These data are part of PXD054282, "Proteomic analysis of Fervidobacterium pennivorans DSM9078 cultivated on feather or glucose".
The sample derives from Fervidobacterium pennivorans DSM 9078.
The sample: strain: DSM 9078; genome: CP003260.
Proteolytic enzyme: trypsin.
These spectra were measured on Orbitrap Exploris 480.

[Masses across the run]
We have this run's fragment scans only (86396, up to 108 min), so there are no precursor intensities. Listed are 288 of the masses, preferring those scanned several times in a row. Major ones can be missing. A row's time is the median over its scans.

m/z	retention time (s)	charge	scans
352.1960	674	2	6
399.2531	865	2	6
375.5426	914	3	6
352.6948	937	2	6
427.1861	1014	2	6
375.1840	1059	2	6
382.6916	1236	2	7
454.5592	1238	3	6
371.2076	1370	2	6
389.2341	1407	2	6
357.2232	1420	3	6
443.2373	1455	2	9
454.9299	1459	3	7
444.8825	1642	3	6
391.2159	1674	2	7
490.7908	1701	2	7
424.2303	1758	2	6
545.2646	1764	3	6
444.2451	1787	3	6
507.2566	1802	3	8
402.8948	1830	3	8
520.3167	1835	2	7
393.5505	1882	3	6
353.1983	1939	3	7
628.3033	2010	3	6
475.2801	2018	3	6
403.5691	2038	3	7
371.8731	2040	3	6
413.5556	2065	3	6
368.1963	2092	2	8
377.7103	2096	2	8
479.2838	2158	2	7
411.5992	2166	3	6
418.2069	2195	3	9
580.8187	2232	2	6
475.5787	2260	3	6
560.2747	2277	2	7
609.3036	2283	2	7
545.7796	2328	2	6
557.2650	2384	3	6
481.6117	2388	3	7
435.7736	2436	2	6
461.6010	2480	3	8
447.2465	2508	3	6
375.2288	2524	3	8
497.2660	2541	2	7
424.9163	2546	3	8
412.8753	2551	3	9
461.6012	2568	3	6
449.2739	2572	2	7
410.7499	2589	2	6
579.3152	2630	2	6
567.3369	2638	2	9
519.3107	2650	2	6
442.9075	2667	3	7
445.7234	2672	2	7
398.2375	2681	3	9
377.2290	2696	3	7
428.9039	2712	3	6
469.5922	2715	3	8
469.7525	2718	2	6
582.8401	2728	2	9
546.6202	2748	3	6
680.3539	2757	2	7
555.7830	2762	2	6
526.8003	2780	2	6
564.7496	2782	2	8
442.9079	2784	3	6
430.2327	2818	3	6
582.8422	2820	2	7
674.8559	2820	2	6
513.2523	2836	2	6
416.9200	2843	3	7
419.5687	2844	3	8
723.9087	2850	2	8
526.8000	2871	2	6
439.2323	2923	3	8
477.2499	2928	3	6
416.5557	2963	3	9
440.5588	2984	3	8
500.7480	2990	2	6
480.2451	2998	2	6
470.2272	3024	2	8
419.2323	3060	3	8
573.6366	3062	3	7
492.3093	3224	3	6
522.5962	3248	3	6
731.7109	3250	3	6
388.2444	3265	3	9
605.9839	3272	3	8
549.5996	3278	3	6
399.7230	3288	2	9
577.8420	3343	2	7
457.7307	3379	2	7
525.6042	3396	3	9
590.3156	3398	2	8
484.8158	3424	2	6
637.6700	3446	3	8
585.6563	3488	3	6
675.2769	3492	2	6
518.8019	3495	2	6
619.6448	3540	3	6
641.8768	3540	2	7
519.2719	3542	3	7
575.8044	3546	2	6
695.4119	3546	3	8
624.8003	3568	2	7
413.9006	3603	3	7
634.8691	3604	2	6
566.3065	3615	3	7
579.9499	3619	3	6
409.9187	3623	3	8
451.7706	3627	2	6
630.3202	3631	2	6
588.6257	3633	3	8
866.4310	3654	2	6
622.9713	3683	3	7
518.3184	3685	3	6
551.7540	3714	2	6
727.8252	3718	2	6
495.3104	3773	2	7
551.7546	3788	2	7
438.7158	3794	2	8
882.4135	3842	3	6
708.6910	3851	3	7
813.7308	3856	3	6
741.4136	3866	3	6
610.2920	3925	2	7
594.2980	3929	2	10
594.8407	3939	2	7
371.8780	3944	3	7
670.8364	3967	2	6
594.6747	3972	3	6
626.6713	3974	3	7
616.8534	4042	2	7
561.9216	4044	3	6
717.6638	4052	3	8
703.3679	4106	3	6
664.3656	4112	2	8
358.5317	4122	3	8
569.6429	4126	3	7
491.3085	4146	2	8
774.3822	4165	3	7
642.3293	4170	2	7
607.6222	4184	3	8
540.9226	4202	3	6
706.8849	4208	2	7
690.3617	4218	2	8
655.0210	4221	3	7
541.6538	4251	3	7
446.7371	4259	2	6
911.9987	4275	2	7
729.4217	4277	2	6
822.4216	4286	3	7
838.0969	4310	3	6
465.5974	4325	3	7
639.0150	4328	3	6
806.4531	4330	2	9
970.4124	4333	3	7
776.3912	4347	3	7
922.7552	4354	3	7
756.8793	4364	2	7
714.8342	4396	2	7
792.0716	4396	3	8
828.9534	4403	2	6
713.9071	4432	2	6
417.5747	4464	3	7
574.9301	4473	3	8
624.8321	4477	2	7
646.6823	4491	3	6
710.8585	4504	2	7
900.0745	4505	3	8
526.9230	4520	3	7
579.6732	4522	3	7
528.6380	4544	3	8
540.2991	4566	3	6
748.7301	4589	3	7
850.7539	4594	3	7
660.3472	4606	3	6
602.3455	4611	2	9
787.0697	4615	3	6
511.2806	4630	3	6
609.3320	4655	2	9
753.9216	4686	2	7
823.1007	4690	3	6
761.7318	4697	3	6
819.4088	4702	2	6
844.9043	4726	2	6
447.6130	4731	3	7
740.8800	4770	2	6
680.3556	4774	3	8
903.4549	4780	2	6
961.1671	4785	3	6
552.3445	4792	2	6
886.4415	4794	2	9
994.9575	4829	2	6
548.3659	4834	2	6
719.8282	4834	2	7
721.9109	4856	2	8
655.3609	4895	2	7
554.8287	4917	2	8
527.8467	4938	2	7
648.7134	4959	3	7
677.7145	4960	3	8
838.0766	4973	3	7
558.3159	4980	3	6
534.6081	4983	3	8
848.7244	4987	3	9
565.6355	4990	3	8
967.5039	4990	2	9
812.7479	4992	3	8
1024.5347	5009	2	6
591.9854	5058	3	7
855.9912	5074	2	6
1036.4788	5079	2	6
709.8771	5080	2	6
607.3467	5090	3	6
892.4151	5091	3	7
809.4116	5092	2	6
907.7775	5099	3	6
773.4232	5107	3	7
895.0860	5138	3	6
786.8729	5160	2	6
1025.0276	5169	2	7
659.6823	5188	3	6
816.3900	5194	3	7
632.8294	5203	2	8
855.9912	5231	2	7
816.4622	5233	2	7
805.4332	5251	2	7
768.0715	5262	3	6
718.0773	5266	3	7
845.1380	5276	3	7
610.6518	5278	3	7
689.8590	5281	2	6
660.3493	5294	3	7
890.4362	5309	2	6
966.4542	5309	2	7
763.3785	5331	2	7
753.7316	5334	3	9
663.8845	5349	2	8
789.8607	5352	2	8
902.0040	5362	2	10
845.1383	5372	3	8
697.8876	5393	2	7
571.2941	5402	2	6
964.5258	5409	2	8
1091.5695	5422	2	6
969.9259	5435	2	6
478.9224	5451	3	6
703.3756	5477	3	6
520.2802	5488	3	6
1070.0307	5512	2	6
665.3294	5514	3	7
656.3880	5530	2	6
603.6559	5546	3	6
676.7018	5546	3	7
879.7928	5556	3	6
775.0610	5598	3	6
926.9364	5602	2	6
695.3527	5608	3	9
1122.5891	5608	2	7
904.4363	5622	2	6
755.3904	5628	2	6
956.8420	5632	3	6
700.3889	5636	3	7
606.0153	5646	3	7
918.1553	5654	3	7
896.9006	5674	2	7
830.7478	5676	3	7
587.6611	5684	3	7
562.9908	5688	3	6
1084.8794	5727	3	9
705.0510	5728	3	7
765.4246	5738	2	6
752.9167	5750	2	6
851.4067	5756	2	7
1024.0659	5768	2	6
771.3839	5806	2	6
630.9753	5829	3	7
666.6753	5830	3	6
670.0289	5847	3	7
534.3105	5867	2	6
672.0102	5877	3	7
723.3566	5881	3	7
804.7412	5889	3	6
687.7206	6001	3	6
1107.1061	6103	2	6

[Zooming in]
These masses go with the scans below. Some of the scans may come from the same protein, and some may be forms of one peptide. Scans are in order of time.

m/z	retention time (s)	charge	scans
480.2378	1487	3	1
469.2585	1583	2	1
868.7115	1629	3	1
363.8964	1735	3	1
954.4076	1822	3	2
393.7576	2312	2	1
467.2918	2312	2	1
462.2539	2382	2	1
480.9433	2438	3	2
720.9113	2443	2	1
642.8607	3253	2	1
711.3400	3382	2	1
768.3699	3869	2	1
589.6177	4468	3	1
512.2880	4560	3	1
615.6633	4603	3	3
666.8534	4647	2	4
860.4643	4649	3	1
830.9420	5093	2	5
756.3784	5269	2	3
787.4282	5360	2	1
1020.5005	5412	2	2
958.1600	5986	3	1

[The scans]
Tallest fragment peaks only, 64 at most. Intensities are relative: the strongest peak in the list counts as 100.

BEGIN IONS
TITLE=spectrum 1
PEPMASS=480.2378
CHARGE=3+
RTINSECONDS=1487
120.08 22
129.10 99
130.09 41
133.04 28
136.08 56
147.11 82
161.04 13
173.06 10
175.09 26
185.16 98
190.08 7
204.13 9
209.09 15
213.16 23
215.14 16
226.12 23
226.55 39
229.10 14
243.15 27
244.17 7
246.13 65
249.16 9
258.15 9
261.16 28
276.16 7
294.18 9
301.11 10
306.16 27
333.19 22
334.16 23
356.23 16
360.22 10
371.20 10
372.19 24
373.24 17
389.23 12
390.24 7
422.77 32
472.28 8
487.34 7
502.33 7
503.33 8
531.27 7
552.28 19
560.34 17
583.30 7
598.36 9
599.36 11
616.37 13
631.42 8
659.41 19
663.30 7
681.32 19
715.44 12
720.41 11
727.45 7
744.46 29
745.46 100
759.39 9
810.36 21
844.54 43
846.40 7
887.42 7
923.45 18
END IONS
Interpreted peaks: 147.11: y1, 204.13: y2, 261.16: y3, 552.28: y5, 681.32: y6, 810.36: y7, 923.45: y8, 583.30: y10++, 887.42: b7, 129.10: y1-H2O, 130.09: y1-NH3, 243.15: y3-H2O, 371.20: y4-H2O, 372.19: y4-NH3, 133.04: a1, 246.13: a2, 136.08: immonium Y
Plausible peptides:
  C(cam)INKLEEYQGGK [99%]
Protein: Amino acid ABC transporter ATP-binding protein, PAAT family (Ferpe_1206, H9UCQ1)

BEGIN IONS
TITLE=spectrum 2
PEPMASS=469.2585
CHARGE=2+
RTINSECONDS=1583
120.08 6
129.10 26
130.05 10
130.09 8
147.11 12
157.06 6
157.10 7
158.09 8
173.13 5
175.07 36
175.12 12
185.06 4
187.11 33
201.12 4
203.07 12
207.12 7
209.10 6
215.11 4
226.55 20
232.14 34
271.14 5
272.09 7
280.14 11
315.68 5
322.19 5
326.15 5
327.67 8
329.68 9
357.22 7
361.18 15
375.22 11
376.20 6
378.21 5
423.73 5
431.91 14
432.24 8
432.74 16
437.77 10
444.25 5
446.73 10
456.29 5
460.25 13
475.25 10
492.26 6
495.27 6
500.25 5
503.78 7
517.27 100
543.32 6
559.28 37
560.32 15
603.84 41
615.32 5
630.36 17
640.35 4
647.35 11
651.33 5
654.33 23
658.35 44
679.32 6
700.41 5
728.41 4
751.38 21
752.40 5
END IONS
Interpreted peaks: no assignments
Plausible peptides: unassigned

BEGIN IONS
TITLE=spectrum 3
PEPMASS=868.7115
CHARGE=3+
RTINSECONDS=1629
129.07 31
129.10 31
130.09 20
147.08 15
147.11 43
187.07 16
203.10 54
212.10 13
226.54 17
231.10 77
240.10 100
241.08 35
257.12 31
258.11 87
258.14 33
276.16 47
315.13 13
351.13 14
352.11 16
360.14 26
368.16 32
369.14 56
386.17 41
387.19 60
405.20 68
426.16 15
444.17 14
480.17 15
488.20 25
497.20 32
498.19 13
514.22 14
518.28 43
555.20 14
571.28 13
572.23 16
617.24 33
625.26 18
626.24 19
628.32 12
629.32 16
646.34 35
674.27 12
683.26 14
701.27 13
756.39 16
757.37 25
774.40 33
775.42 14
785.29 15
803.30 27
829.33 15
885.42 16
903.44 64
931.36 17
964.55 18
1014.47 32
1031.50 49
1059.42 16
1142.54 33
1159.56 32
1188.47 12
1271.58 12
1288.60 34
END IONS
Interpreted peaks: 147.11: y1, 276.16: y2, 405.20: y3, 203.10: y3++, 518.28: y4, 646.34: y5, 774.40: y6, 903.44: y7, 1031.50: y8, 1159.56: y9, 1288.60: y10, 231.10: b2, 360.14: b3, 488.20: b4, 617.24: b5, 674.27: b6, 803.30: b7, 931.36: b8, 1059.42: b9, 1188.47: b10, 129.10: y1-H2O, 130.09: y1-NH3, 258.14: y2-H2O, 629.32: y5-NH3, 756.39: y6-H2O, 757.37: y6-NH3, 885.42: y7-H2O, 1014.47: y8-NH3, 1142.54: y9-NH3, 571.28: y9-H2O++, 1271.58: y10-NH3, 785.29: b7-H2O, 187.07: internal EG, 240.10: internal EQ-H2O, 257.12: internal QQ, 258.11: internal EQ, 315.13: internal QEG, 368.16: internal EQQ-H2O, 386.17: internal EQQ, 444.17: internal EQEG, 514.22: internal QQEQ
Plausible peptides:
  TEEQEGEQQEQEQQEQQIEEK [99%]
Protein: RNA-binding protein Hfq (hfq, H9UAF6)

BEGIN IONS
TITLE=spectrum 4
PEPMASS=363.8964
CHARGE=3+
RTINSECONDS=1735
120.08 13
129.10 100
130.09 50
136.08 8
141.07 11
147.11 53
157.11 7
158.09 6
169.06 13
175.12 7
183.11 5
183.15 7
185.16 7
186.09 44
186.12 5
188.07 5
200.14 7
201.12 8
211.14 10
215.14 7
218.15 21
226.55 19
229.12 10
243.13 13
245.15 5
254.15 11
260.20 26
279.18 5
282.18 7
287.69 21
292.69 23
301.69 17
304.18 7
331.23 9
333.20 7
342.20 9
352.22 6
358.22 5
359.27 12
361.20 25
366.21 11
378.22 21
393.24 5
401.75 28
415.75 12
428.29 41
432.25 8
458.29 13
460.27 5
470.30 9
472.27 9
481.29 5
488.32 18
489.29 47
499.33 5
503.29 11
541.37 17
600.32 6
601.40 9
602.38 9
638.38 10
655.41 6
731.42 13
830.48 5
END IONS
Interpreted peaks: 147.11: y1, 260.20: y2, 359.27: y3, 304.18: b2, 361.20: b3, 489.29: b4, 245.15: b4++, 602.38: b5, 301.69: b5++, 731.42: b6, 366.21: b6++, 830.48: b7, 415.75: b7++, 129.10: y1-H2O, 130.09: y1-NH3, 470.30: y4-H2O, 458.29: y8-H2O++, 472.27: b4-NH3, 292.69: b5-H2O++, 333.20: a3, 358.22: parent-NH3+++, 342.20: internal LEV, 120.08: immonium F
Plausible peptides:
  RFGKLEVLK [99%]
Protein: Amino acid ABC transporter ATP-binding protein, PAAT family (Ferpe_1206, H9UCQ1)

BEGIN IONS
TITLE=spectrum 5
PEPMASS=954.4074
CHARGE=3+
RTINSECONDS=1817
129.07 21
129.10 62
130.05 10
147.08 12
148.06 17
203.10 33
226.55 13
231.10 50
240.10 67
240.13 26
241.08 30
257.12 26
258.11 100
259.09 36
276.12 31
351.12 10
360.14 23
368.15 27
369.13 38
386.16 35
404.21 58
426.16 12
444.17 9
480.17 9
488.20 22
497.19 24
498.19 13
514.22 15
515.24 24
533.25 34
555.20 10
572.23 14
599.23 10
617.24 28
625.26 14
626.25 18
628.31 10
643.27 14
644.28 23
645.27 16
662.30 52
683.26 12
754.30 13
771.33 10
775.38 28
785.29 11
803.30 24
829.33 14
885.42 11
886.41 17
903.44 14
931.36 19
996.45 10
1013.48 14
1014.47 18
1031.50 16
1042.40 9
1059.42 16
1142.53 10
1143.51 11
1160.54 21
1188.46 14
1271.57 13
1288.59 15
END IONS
Compared with scan 3, this peptide measures about 257.09 Da heavier. Recurring here: that scan's b2, b3, b4, b5, b7, b8, b9 and b10. Shifted by that mass: scan 3's y2 to 533.25 (y4 here), y3 to 662.30 (y5 here), y4 to 775.38 (y6 here), y5 to 903.44 (y7 here), y6 to 1031.50 (y8 here).
Interpreted peaks: 148.06: y1, 276.12: y2, 404.21: y3, 533.25: y4, 662.30: y5, 775.38: y6, 903.44: y7, 1031.50: y8, 1160.54: y9, 1288.59: y10, 231.10: b2, 360.14: b3, 488.20: b4, 617.24: b5, 803.30: b7, 931.36: b8, 1059.42: b9, 1188.46: b10, 130.05: y1-H2O, 258.11: y2-H2O, 259.09: y2-NH3, 515.24: y4-H2O, 644.28: y5-H2O, 645.27: y5-NH3, 885.42: y7-H2O, 886.41: y7-NH3, 1014.47: y8-NH3, 1142.53: y9-H2O, 1143.51: y9-NH3, 1271.57: y10-NH3, 599.23: b5-H2O, 785.29: b7-H2O, 1042.40: b9-NH3, 203.10: a2, 257.12: internal QQ, 444.17: internal EQEG, 514.22: internal QQEQ
Plausible peptides:
  TEEQEGEQQEQEQQEQQIEEKQE [99%]
Protein: RNA-binding protein Hfq (hfq, H9UAF6)

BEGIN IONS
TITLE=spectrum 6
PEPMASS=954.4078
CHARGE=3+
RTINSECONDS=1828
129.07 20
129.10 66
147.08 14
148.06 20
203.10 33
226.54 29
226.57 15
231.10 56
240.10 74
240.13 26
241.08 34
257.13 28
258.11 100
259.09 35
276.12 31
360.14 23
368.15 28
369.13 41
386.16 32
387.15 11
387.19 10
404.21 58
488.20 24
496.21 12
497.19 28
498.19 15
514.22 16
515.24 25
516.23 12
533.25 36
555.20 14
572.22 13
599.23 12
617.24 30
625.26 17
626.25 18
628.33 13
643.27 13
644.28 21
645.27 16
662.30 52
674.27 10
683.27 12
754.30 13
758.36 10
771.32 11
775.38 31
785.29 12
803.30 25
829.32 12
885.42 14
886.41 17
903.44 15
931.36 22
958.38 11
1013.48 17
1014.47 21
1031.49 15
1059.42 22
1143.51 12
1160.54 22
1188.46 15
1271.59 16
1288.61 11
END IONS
The same precursor as scan 5 and at about the same time. The peaks in common include scan 5's y3, y4, y5, y6, y7, y8, y9 and y10.
Interpreted peaks: 148.06: y1, 276.12: y2, 404.21: y3, 533.25: y4, 662.30: y5, 775.38: y6, 903.44: y7, 1031.49: y8, 1160.54: y9, 1288.61: y10, 231.10: b2, 360.14: b3, 488.20: b4, 617.24: b5, 674.27: b6, 803.30: b7, 931.36: b8, 1059.42: b9, 1188.46: b10, 258.11: y2-H2O, 259.09: y2-NH3, 387.19: y3-NH3, 515.24: y4-H2O, 516.23: y4-NH3, 644.28: y5-H2O, 645.27: y5-NH3, 885.42: y7-H2O, 886.41: y7-NH3, 1014.47: y8-NH3, 1143.51: y9-NH3, 599.23: b5-H2O, 785.29: b7-H2O, 203.10: a2, 257.13: internal QQ, 514.22: internal QQEQ
Plausible peptides:
  TEEQEGEQQEQEQQEQQIEEKQE [99%]
Protein: RNA-binding protein Hfq (hfq, H9UAF6)

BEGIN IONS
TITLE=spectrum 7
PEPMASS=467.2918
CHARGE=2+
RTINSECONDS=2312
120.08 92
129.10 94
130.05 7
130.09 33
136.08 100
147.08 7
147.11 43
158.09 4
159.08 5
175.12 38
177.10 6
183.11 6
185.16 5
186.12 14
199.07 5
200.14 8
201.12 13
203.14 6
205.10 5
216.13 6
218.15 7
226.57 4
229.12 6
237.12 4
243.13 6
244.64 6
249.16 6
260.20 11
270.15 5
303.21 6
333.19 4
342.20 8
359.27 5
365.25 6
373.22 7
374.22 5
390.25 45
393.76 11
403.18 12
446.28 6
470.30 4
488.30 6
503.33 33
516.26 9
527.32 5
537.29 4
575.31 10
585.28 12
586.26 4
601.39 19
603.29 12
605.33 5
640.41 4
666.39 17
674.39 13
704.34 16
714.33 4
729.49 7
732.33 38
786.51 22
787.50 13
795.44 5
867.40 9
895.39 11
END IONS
Compared with scan 4, this peptide measures about 156.10 Da lighter. The peaks in common include scan 4's y1, y2 and y3. Shifted by that mass: scan 4's b3 to 205.10 (b2 here), b4 to 333.19 (b3 here), b5 to 446.28 (b4 here), b6 to 575.31 (b5 here), b7 to 674.39 (b6 here).
Interpreted peaks: 147.11: y1, 260.20: y2, 359.27: y3, 488.30: y4, 601.39: y5, 729.49: y6, 365.25: y6++, 786.51: y7, 393.76: y7++, 205.10: b2, 333.19: b3, 446.28: b4, 575.31: b5, 674.39: b6, 129.10: y1-H2O, 130.09: y1-NH3, 470.30: y4-H2O, 177.10: a2, 342.20: internal LEV, 120.08: immonium F
Plausible peptides:
  FGKLEVLK [99%]
Protein: Amino acid ABC transporter ATP-binding protein, PAAT family (Ferpe_1206, H9UCQ1)
Likely interfering peptide: MRDISEYLSKR (3+, m/z 466.58): 175.12: y1, 303.21: y2, 390.25: y3, 403.18: b3, 503.33: y4, 516.26: b4, 603.29: b5, 666.39: y5, 732.33: b6, 795.44: y6, 895.39: b7

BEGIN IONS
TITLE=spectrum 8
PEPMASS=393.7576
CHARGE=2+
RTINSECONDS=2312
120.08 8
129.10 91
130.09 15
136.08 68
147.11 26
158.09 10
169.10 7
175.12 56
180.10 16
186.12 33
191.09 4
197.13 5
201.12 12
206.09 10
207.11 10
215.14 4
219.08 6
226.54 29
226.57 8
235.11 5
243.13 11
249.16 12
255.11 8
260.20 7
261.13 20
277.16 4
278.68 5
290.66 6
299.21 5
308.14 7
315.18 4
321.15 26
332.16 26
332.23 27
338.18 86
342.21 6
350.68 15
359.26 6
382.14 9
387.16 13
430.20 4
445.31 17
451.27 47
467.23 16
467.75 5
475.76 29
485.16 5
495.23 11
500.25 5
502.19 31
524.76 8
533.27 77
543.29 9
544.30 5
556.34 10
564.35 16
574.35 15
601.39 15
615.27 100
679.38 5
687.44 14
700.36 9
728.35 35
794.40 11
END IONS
Against scan 7, this peptide measures about 147.07 Da lighter. Recurring here: that scan's y1, y2, y3 and y5. Shifted by that mass: scan 7's b3 to 186.12 (b2 here), b4 to 299.21 (b3 here).
Interpreted peaks: 147.11: y1, 260.20: y2, 359.26: y3, 601.39: y5, 186.12: b2, 299.21: b3, 129.10: y1-H2O, 130.09: y1-NH3, 169.10: b2-NH3
Plausible peptides:
  GKLEVLK [50%]
  VLSNIIK [5%]
Protein: Amino acid ABC transporter ATP-binding protein, PAAT family (Ferpe_1206, H9UCQ1), if the peptide is right

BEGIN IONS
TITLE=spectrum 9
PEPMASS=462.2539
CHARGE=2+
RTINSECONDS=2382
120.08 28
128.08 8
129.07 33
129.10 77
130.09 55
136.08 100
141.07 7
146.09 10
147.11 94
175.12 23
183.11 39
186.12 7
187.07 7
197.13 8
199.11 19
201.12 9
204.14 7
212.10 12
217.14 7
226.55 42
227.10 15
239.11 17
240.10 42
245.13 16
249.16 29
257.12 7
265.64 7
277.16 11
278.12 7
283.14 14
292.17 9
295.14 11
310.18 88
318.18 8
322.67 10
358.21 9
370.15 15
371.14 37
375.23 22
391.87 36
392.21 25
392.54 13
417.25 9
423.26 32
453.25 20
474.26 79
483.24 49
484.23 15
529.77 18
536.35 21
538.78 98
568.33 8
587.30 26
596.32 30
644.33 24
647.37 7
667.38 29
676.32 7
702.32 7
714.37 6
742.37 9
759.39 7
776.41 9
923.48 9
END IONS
Interpreted peaks: 147.11: y1, 310.18: y2, 423.26: y3, 536.35: y4, 667.38: y5, 257.12: b2, 129.10: y1-H2O, 130.09: y1-NH3, 292.17: y2-H2O, 239.11: b2-H2O, 240.10: b2-NH3, 370.15: b3-H2O, 371.14: b3-NH3, 483.24: b4-H2O, 596.32: b5-H2O, 759.39: b6-H2O, 453.25: parent-H2O++, 217.14: internal ML-CO, 245.13: internal ML, 249.16: internal IY-CO, 277.16: internal IY, 358.21: internal MLI, 136.08: immonium Y
Plausible peptides:
  QQMLIYK [99%]
Protein: RNA-binding protein Hfq (hfq, H9UAF6)

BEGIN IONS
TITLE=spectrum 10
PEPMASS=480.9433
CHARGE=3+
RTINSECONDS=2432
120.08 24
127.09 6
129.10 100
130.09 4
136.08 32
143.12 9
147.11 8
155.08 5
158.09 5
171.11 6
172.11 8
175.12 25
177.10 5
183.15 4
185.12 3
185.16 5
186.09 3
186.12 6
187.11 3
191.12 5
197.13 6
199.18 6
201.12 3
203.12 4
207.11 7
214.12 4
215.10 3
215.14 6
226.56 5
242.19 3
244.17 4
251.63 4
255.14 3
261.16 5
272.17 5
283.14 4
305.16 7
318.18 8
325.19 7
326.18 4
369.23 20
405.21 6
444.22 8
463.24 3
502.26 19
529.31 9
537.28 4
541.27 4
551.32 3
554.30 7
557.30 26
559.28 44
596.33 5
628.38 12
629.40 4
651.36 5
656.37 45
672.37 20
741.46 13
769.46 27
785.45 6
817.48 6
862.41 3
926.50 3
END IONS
Interpreted peaks: 147.11: y1, 261.16: y3, 318.18: y4, 405.21: y5, 502.26: y6, 251.63: y6++, 559.28: y7, 672.37: y8, 785.45: y9, 444.22: b4, 557.30: b5, 656.37: b6, 769.46: b7, 129.10: y1-H2O, 130.09: y1-NH3, 186.12: y2-H2O, 187.11: y2-NH3, 541.27: y7-H2O, 529.31: a5, 628.38: a6, 741.46: a7
Plausible peptides:
  RGETIVIIGPSGGGK [99%]
Protein: Amino acid ABC transporter ATP-binding protein, PAAT family (Ferpe_1206, H9UCQ1)

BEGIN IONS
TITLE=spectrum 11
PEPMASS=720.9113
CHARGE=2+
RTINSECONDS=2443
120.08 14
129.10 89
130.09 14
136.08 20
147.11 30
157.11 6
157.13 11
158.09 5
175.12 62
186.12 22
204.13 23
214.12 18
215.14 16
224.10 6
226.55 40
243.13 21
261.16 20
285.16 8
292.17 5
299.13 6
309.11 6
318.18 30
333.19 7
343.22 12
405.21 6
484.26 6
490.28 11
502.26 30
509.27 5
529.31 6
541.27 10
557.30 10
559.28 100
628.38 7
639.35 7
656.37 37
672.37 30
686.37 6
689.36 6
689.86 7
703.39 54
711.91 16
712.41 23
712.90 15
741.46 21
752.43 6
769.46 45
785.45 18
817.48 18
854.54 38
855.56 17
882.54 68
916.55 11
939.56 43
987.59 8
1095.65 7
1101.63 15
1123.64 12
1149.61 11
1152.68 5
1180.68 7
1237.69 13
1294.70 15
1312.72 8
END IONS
The same neutral mass as scan 10, in a different charge state and at about the same time. Shared peaks include that scan's y1, y3, y4, y5, y6, y7, y8 and y9.
Interpreted peaks: 147.11: y1, 204.13: y2, 261.16: y3, 318.18: y4, 405.21: y5, 502.26: y6, 559.28: y7, 672.37: y8, 785.45: y9, 557.30: b5, 656.37: b6, 769.46: b7, 882.54: b8, 939.56: b9, 1123.64: b11, 1180.68: b12, 1237.69: b13, 1294.70: b14, 129.10: y1-H2O, 130.09: y1-NH3, 186.12: y2-H2O, 484.26: y6-H2O, 541.27: y7-H2O, 639.35: b6-NH3, 752.43: b7-NH3, 529.31: a5, 628.38: a6, 741.46: a7, 854.54: a8, 1095.65: a11, 1152.68: a12, 711.91: parent-H2O++, 215.14: internal TI, 299.13: internal GPSG, 712.41: parent-H2O++ isotope
Plausible peptides:
  RGETIVIIGPSGGGK [99%]
Protein: Amino acid ABC transporter ATP-binding protein, PAAT family (Ferpe_1206, H9UCQ1)

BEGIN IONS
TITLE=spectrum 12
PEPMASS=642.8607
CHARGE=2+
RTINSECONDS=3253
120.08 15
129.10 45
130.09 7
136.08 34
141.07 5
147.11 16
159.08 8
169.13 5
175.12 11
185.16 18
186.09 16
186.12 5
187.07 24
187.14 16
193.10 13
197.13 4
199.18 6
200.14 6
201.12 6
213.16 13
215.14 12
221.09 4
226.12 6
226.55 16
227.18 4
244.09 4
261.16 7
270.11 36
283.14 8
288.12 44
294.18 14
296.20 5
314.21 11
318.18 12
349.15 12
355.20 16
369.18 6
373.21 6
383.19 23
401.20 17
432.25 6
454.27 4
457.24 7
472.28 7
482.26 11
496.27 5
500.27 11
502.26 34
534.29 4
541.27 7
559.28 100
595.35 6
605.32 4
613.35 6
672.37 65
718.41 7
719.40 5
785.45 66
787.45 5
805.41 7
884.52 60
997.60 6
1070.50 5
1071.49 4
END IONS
Compared with scan 11, this peptide measures about 156.10 Da lighter. Recurring here: scan 11's y1, y3, y4, y6, y7, y8 and y9. Shifted by that mass: scan 11's b5 to 401.20 (b4 here), b6 to 500.27 (b5 here), b7 to 613.35 (b6 here).
Interpreted peaks: 147.11: y1, 261.16: y3, 318.18: y4, 502.26: y6, 559.28: y7, 672.37: y8, 785.45: y9, 884.52: y10, 997.60: y11, 187.07: b2, 288.12: b3, 401.20: b4, 500.27: b5, 613.35: b6, 129.10: y1-H2O, 130.09: y1-NH3, 186.12: y2-H2O, 541.27: y7-H2O, 270.11: b3-H2O, 383.19: b4-H2O, 482.26: b5-H2O, 595.35: b6-H2O, 159.08: a2, 373.21: a4, 185.16: internal IV-CO, 187.14: internal TI-CO, 197.13: internal TI-H2O, 199.18: internal II-CO, 213.16: internal IV, 215.14: internal TI, 227.18: internal II, 296.20: internal TIV-H2O, 314.21: internal TIV, 355.20: internal IGPS
Plausible peptides:
  GETIVIIGPSGGGK [99%]
Protein: Amino acid ABC transporter ATP-binding protein, PAAT family (Ferpe_1206, H9UCQ1)

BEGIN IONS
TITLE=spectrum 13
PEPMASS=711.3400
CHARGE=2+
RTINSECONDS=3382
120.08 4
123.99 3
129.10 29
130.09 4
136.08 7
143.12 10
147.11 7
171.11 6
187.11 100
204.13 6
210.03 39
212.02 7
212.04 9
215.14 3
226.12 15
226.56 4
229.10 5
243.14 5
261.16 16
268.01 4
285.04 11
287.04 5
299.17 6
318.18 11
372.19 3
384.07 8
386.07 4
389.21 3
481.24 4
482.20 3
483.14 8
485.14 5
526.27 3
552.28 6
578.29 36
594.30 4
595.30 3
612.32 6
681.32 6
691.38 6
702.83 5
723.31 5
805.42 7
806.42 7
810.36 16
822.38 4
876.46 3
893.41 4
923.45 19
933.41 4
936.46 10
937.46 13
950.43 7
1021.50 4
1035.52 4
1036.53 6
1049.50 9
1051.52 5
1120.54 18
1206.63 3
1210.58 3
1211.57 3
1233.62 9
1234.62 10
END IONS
Relative to scan 1, this peptide measures about 17.03 Da lighter. The peaks in common include that scan's y1, y2, y3, y5, y6, y7 and y8.
Interpreted peaks: 147.11: y1, 204.13: y2, 261.16: y3, 389.21: y4, 552.28: y5, 681.32: y6, 810.36: y7, 923.45: y8, 526.27: y9++, 612.32: b5, 129.10: y1-H2O, 130.09: y1-NH3, 187.11: y2-NH3, 243.14: y3-H2O, 372.19: y4-NH3, 594.30: b5-H2O, 229.10: a2, 702.83: parent-NH3++, 136.08: immonium Y
Plausible peptides:
  C(pyrocam)INKLEEYQGGK [70%]
Protein: Amino acid ABC transporter ATP-binding protein, PAAT family (Ferpe_1206, H9UCQ1), if the peptide is right

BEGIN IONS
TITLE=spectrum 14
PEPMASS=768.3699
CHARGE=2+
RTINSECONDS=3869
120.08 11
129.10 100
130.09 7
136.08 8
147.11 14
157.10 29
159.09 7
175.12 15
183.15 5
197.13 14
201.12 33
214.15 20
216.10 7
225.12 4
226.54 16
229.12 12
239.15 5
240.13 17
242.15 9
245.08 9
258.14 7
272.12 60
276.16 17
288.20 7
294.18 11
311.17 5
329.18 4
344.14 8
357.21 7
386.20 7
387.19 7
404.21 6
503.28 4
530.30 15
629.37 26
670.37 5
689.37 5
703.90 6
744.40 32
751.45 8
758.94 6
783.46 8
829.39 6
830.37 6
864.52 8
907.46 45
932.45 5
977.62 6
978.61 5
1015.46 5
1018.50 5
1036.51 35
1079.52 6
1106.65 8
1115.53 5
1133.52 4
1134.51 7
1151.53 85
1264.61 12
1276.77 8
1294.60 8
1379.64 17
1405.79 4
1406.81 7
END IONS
Interpreted peaks: 175.12: y1, 288.20: y2, 530.30: y4, 629.37: y5, 744.40: y6, 907.46: y7, 1036.51: y8, 1151.53: y9, 1264.61: y10, 1379.64: y11, 157.10: b2, 272.12: b3, 1018.50: y8-H2O, 1133.52: y9-H2O, 1134.51: y9-NH3, 129.10: a2, 201.12: internal DI-CO, 214.15: internal QL-CO, 229.12: internal DI, 242.15: internal QL, 245.08: internal DE, 344.14: internal DID, 136.08: immonium Y
Plausible peptides:
  GVDIDEYDVNQLR [99%]
Protein: Amino acid ABC transporter ATP-binding protein, PAAT family (Ferpe_1206, H9UCQ1)

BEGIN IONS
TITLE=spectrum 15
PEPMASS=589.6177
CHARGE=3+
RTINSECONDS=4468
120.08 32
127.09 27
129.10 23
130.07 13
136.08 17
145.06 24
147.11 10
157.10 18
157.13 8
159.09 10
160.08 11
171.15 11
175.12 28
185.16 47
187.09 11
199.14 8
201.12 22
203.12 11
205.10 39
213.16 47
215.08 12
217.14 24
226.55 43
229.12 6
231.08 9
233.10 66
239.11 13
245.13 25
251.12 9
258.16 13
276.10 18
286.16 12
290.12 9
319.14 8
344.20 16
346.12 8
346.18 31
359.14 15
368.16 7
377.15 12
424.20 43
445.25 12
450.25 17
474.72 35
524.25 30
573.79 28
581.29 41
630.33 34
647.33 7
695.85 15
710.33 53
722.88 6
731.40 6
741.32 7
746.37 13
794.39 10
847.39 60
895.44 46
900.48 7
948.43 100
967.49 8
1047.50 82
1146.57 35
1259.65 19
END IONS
Interpreted peaks: 175.12: y1, 450.25: y4, 581.29: y5, 710.33: y6, 847.39: y7, 424.20: y7++, 948.43: y8, 474.72: y8++, 1047.50: y9, 524.25: y9++, 1146.57: y10, 573.79: y10++, 1259.65: y11, 630.33: y11++, 695.85: y12++, 746.37: y13++, 145.06: b2, 276.10: b3, 377.15: b4, 359.14: b4-H2O, 171.15: internal VV-CO, 185.16: internal LV-CO, 199.14: internal VV, 201.12: internal VT, 205.10: internal MT-CO, 213.16: internal LV, 215.08: internal MT-H2O, 217.14: internal ML-CO, 233.10: internal MT, 239.11: internal TH, 245.13: internal ML, 290.12: internal GMT, 344.20: internal MLV, 346.18: internal TML, 368.16: internal THE, 445.25: internal TMLV, 120.08: immonium F
Plausible peptides:
  SGMTMLVVTHEMGFAR [99%]
Protein: Amino acid ABC transporter ATP-binding protein, PAAT family (Ferpe_1206, H9UCQ1)

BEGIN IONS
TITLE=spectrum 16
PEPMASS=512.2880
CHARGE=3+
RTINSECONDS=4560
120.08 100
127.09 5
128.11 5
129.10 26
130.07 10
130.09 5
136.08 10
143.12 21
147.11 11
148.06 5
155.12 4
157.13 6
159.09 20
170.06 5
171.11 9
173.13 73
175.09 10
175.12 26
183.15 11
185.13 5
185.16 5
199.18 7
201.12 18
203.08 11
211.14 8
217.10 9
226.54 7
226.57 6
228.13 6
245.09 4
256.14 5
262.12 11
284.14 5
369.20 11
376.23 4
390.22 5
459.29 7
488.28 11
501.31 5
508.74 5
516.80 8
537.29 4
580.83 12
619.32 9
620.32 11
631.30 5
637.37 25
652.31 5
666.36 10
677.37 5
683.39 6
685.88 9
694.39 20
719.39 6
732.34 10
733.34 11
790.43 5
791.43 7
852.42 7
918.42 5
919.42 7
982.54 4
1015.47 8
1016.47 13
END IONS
Interpreted peaks: 175.12: y1, 501.31: y4, 459.29: y7++, 516.80: y8++, 580.83: y9++, 637.37: y10++, 694.39: y11++, 262.12: b2, 685.88: y11-NH3++, 245.09: b2-NH3, 488.28: internal FLNI, 120.08: immonium F
Plausible peptides:
  FNLQDRFLNIVR [99%]
Protein: RNA-binding protein Hfq (hfq, H9UAF6)
Likely interfering peptide: TVAMLPWTFDGHR (3+, m/z 510.92): 201.12: b2, 369.20: y3, 631.30: y5, 732.34: y6, 918.42: y7, 1015.47: y8

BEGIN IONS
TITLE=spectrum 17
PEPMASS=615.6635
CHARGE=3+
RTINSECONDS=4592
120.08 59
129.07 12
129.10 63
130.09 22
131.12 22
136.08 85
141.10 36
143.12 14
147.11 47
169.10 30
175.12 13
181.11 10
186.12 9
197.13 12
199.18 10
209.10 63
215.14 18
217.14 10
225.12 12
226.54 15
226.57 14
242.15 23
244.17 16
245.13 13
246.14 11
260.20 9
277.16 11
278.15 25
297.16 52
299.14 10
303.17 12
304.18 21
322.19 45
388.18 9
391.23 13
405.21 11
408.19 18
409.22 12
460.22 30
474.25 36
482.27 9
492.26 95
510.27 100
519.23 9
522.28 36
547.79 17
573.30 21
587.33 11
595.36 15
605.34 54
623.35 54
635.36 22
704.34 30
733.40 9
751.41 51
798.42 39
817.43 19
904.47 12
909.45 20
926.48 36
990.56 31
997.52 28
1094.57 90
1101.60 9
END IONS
Interpreted peaks: 147.11: y1, 278.15: y2, 391.23: y3, 522.28: y4, 635.36: y5, 798.42: y6, 926.48: y7, 997.52: y8, 1094.57: y9, 547.79: y9++, 209.10: b2, 322.19: b3, 409.22: b4, 510.27: b5, 623.35: b6, 751.41: b7, 129.10: y1-H2O, 130.09: y1-NH3, 909.45: y7-NH3, 304.18: b3-H2O, 492.26: b5-H2O, 605.34: b6-H2O, 303.17: b6-H2O++, 733.40: b7-H2O, 482.27: a5, 595.36: a6, 141.10: internal PA-CO, 169.10: internal PA, 197.13: internal TI-H2O, 215.14: internal TI, 217.14: internal IM-CO, 242.15: internal IQ, 245.13: internal IM, 277.16: internal YI, 297.16: internal QPA, 405.21: internal QYI, 408.19: internal YIM, 460.22: internal PAQY, 573.30: internal PAQYI, 704.34: internal PAQYIM, 136.08: immonium Y
Plausible peptides:
  HAISTIQPAQYIMLMK [99%]
Protein: RNA-binding protein Hfq (hfq, H9UAF6)

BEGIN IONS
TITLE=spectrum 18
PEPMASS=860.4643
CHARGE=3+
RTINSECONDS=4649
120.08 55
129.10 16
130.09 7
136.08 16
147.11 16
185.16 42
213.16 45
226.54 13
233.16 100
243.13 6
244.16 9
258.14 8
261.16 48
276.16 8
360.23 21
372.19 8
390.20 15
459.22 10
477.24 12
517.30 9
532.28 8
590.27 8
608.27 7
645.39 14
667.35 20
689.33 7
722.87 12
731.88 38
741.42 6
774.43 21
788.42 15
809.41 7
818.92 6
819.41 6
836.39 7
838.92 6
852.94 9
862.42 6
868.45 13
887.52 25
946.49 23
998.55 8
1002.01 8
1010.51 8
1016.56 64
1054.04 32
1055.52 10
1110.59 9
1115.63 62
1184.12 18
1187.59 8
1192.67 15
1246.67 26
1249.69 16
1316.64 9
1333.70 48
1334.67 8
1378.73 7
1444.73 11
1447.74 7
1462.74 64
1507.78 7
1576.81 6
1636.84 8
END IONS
Interpreted peaks: 147.11: y1, 244.16: y2, 998.55: y8, 1192.67: y10, 1249.69: y11, 1378.73: y12, 1507.78: y13, 1636.84: y14, 818.92: y14++, 868.45: y15++, 946.49: y17++, 1010.51: y18++, 1054.04: y19++, 1110.59: y20++, 1184.12: y21++, 213.16: b2, 360.23: b3, 129.10: y1-H2O, 130.09: y1-NH3, 1002.01: y18-NH3++, 185.16: a2, 372.19: internal SQGV, 120.08: immonium F
Plausible peptides:
  IVFISQGVVEEEGPPEEILRNPK [99%]
Protein: Amino acid ABC transporter ATP-binding protein, PAAT family (Ferpe_1206, H9UCQ1)

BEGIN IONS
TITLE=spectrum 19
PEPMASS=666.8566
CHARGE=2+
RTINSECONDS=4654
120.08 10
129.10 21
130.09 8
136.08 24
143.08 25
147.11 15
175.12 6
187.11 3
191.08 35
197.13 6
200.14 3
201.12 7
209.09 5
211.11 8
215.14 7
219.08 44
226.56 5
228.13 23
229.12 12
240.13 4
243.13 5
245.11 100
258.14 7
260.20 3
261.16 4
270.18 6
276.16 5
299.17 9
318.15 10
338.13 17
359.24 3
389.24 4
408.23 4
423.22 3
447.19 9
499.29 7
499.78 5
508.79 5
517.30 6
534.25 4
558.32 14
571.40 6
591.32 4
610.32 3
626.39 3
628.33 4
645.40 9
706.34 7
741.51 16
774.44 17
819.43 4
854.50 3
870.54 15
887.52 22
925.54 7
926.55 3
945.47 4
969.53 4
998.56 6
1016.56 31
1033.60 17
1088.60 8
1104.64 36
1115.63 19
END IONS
Interpreted peaks: 245.11: y2, 270.18: b3, 626.39: b6, 854.50: b8, 925.54: b9, 1088.60: b10, 129.10: a2, 447.19: internal DAYP, 136.08: immonium Y
Plausible peptides:
  VGLLDKIDAYPE [45%]
  VSRESLEKQEK [10%]
Protein: Amino acid ABC transporter ATP-binding protein, PAAT family (Ferpe_1206, H9UCQ1), if the peptide is right

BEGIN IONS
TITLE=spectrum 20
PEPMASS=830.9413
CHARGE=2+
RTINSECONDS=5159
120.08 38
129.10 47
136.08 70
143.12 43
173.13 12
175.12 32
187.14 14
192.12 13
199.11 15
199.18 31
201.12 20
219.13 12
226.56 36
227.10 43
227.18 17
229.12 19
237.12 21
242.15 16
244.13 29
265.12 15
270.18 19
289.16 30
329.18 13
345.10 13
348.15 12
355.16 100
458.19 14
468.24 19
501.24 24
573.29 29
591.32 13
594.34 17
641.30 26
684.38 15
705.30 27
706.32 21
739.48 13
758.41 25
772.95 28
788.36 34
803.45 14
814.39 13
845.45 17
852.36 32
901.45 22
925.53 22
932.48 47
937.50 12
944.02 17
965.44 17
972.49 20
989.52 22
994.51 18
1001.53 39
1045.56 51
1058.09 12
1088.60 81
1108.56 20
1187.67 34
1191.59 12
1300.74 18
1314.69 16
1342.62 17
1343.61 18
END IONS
Interpreted peaks: 219.13: y2, 573.29: y5, 270.18: b3, 925.53: b9, 1088.60: b10, 1314.69: b12, 201.12: y2-H2O, 329.18: y3-H2O, 129.10: a2, 355.16: internal PEQ, 468.24: internal PEQL, 136.08: immonium Y
Plausible peptides:
  VGLLDKIDAYPEQLS [85%]
Protein: Amino acid ABC transporter ATP-binding protein, PAAT family (Ferpe_1206, H9UCQ1)

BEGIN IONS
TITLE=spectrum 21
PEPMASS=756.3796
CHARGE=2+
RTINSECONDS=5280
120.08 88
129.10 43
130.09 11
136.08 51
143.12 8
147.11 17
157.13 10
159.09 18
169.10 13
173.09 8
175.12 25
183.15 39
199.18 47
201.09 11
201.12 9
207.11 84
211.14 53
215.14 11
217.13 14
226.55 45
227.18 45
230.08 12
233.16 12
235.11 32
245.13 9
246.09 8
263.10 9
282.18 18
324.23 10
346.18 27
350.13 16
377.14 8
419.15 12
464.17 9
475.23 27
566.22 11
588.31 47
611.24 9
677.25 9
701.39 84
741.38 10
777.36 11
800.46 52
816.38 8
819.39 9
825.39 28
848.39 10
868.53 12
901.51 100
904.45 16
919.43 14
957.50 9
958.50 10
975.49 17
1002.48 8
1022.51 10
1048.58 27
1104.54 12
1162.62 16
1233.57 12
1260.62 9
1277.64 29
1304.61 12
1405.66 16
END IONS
Interpreted peaks: 175.12: y1, 346.18: y3, 475.23: y4, 588.31: y5, 701.39: y6, 800.46: y7, 901.51: y8, 1048.58: y9, 1162.62: y10, 1277.64: y11, 235.11: b2, 350.13: b3, 464.17: b4, 1260.62: y11-NH3, 207.11: a2, 199.18: internal LL-CO, 201.12: internal TV, 227.18: internal LL, 230.08: internal DN, 263.10: internal FD, 120.08: immonium F
Plausible peptides:
  SFDNFTVLLENGR [99%]
Protein: RNA-binding protein Hfq (hfq, H9UAF6)

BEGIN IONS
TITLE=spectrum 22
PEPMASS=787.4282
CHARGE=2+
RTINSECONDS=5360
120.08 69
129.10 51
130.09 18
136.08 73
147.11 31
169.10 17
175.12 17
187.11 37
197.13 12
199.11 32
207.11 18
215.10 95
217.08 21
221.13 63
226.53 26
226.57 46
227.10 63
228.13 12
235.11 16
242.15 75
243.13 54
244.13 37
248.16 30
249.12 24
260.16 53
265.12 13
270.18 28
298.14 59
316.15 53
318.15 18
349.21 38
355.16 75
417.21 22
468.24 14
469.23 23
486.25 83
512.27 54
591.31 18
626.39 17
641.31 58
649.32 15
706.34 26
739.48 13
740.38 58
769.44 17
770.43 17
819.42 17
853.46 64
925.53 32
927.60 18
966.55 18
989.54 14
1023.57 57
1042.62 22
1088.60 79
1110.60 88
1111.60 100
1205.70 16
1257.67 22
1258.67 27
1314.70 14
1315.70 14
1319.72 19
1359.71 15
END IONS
Relative to scan 20, this peptide measures about 87.03 Da lighter. Recurring here: that scan's b3, b9, b10 and b12. Moved by the same mass: scan 20's y5 to 486.25 (y4 here).
Interpreted peaks: 260.16: y2, 486.25: y4, 649.32: y5, 270.18: b3, 626.39: b6, 739.48: b7, 925.53: b9, 1088.60: b10, 1314.70: b12, 242.15: y2-H2O, 243.13: y2-NH3, 468.24: y4-H2O, 469.23: y4-NH3, 129.10: a2, 355.16: internal PEQ, 136.08: immonium Y, 1315.70: b12 isotope
Plausible peptides:
  VGLLDKIDAYPEQL [90%]
Protein: Amino acid ABC transporter ATP-binding protein, PAAT family (Ferpe_1206, H9UCQ1)

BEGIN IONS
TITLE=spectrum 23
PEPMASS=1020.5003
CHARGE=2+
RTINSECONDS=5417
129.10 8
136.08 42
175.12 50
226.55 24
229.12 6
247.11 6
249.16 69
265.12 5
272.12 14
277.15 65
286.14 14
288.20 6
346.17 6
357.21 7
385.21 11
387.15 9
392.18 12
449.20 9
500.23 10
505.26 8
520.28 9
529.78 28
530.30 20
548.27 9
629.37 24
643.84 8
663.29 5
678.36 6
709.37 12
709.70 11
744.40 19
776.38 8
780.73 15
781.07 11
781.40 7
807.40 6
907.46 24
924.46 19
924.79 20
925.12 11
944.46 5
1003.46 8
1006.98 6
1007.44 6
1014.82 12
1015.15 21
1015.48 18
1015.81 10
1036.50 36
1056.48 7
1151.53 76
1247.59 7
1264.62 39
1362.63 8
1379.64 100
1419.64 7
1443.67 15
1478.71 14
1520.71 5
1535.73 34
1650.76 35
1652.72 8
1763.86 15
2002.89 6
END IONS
Compared with scan 14, this peptide measures about 504.26 Da heavier. The peaks in common include that scan's y2, y5, y6, y7, y8, y9, y10 and y11. Moved by the same mass: that scan's b3 to 776.38 (b7 here).
Interpreted peaks: 175.12: y1, 288.20: y2, 629.37: y5, 744.40: y6, 907.46: y7, 1036.50: y8, 1151.53: y9, 1264.62: y10, 1379.64: y11, 1478.71: y12, 1535.73: y13, 1650.76: y14, 1763.86: y15, 277.15: b2, 505.26: b4, 776.38: b7, 1247.59: y10-NH3, 1362.63: y11-NH3, 249.16: a2, 229.12: internal LD, 272.12: internal DGV, 286.14: internal LDG, 385.21: internal LDGV, 392.18: internal YLD, 449.20: internal YLDG, 136.08: immonium Y
Plausible peptides:
  IYLDGVDIDEYDVNQLR [99%]
Protein: Amino acid ABC transporter ATP-binding protein, PAAT family (Ferpe_1206, H9UCQ1)

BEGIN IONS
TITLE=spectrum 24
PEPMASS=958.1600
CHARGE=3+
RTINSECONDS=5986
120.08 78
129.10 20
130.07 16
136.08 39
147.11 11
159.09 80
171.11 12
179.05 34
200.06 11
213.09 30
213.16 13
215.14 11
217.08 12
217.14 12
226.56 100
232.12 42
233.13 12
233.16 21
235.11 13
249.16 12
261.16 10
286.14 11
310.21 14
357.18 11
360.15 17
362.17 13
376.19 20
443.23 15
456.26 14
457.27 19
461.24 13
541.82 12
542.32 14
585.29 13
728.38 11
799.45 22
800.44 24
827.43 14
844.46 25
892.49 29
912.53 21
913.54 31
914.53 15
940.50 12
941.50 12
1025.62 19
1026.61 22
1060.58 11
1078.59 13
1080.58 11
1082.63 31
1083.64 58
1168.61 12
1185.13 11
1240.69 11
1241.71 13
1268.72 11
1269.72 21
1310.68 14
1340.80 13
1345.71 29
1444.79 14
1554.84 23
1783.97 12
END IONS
Interpreted peaks: 1060.58: y9, 1345.71: y12, 1444.79: y13, 1783.97: y16, 892.49: y16++, 261.16: b2, 376.19: b3, 456.26: y4-H2O, 233.16: a2, 120.08: immonium F
Plausible peptides:
  LFDEPTSALDPELVGEVLDVMKDLAR [60%]
Protein: Amino acid ABC transporter ATP-binding protein, PAAT family (Ferpe_1206, H9UCQ1), if the peptide is right

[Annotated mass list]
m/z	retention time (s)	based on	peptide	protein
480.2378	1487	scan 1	C(cam)INKLEEYQGGK	Amino acid ABC transporter ATP-binding protein, PAAT family (H9UCQ1)
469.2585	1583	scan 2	no label	-
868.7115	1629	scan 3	TEEQEGEQQEQEQQEQQIEEK	hfq
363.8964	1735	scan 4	RFGKLEVLK	Amino acid ABC transporter ATP-binding protein, PAAT family (H9UCQ1)
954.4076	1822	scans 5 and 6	TEEQEGEQQEQEQQEQQIEEKQE	hfq
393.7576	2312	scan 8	GKLEVLK (uncertain)	Amino acid ABC transporter ATP-binding protein, PAAT family (H9UCQ1), if the peptide is right
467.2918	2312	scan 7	FGKLEVLK	Amino acid ABC transporter ATP-binding protein, PAAT family (H9UCQ1)
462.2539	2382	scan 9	QQMLIYK	hfq
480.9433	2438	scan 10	RGETIVIIGPSGGGK	Amino acid ABC transporter ATP-binding protein, PAAT family (H9UCQ1)
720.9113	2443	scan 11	RGETIVIIGPSGGGK	Amino acid ABC transporter ATP-binding protein, PAAT family (H9UCQ1)
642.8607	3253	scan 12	GETIVIIGPSGGGK	Amino acid ABC transporter ATP-binding protein, PAAT family (H9UCQ1)
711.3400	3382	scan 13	C(pyrocam)INKLEEYQGGK (uncertain)	Amino acid ABC transporter ATP-binding protein, PAAT family (H9UCQ1), if the peptide is right
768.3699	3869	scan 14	GVDIDEYDVNQLR	Amino acid ABC transporter ATP-binding protein, PAAT family (H9UCQ1)
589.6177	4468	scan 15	SGMTMLVVTHEMGFAR	Amino acid ABC transporter ATP-binding protein, PAAT family (H9UCQ1)
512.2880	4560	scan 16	FNLQDRFLNIVR	hfq
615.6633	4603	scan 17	HAISTIQPAQYIMLMK	hfq
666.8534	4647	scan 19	VGLLDKIDAYPE (only a guess)	Amino acid ABC transporter ATP-binding protein, PAAT family (H9UCQ1), if the peptide is right
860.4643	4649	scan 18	IVFISQGVVEEEGPPEEILRNPK	Amino acid ABC transporter ATP-binding protein, PAAT family (H9UCQ1)
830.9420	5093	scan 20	VGLLDKIDAYPEQLS	Amino acid ABC transporter ATP-binding protein, PAAT family (H9UCQ1)
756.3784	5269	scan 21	SFDNFTVLLENGR	hfq
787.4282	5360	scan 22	VGLLDKIDAYPEQL	Amino acid ABC transporter ATP-binding protein, PAAT family (H9UCQ1)
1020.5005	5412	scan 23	IYLDGVDIDEYDVNQLR	Amino acid ABC transporter ATP-binding protein, PAAT family (H9UCQ1)
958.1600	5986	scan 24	LFDEPTSALDPELVGEVLDVMKDLAR (uncertain)	Amino acid ABC transporter ATP-binding protein, PAAT family (H9UCQ1), if the peptide is right

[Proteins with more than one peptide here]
- Scans 1, 4, 7, 10, 11, 12, 14, 15, 18, 20, 22 and 23: 11 peptides of Amino acid ABC transporter ATP-binding protein, PAAT family (Ferpe_1206, H9UCQ1). These scans cover residues 31-39, 47-61, 67-95, 143-157, 204-219 and 225-247 of its 260 residues. Scans 8, 13, 19 and 24 may belong here too.
- Scans 3, 5, 6, 9, 16, 17 and 21: 6 peptides of RNA-binding protein Hfq (hfq, H9UAF6). These scans cover residues 6-17 and 39-97 of its 97 residues.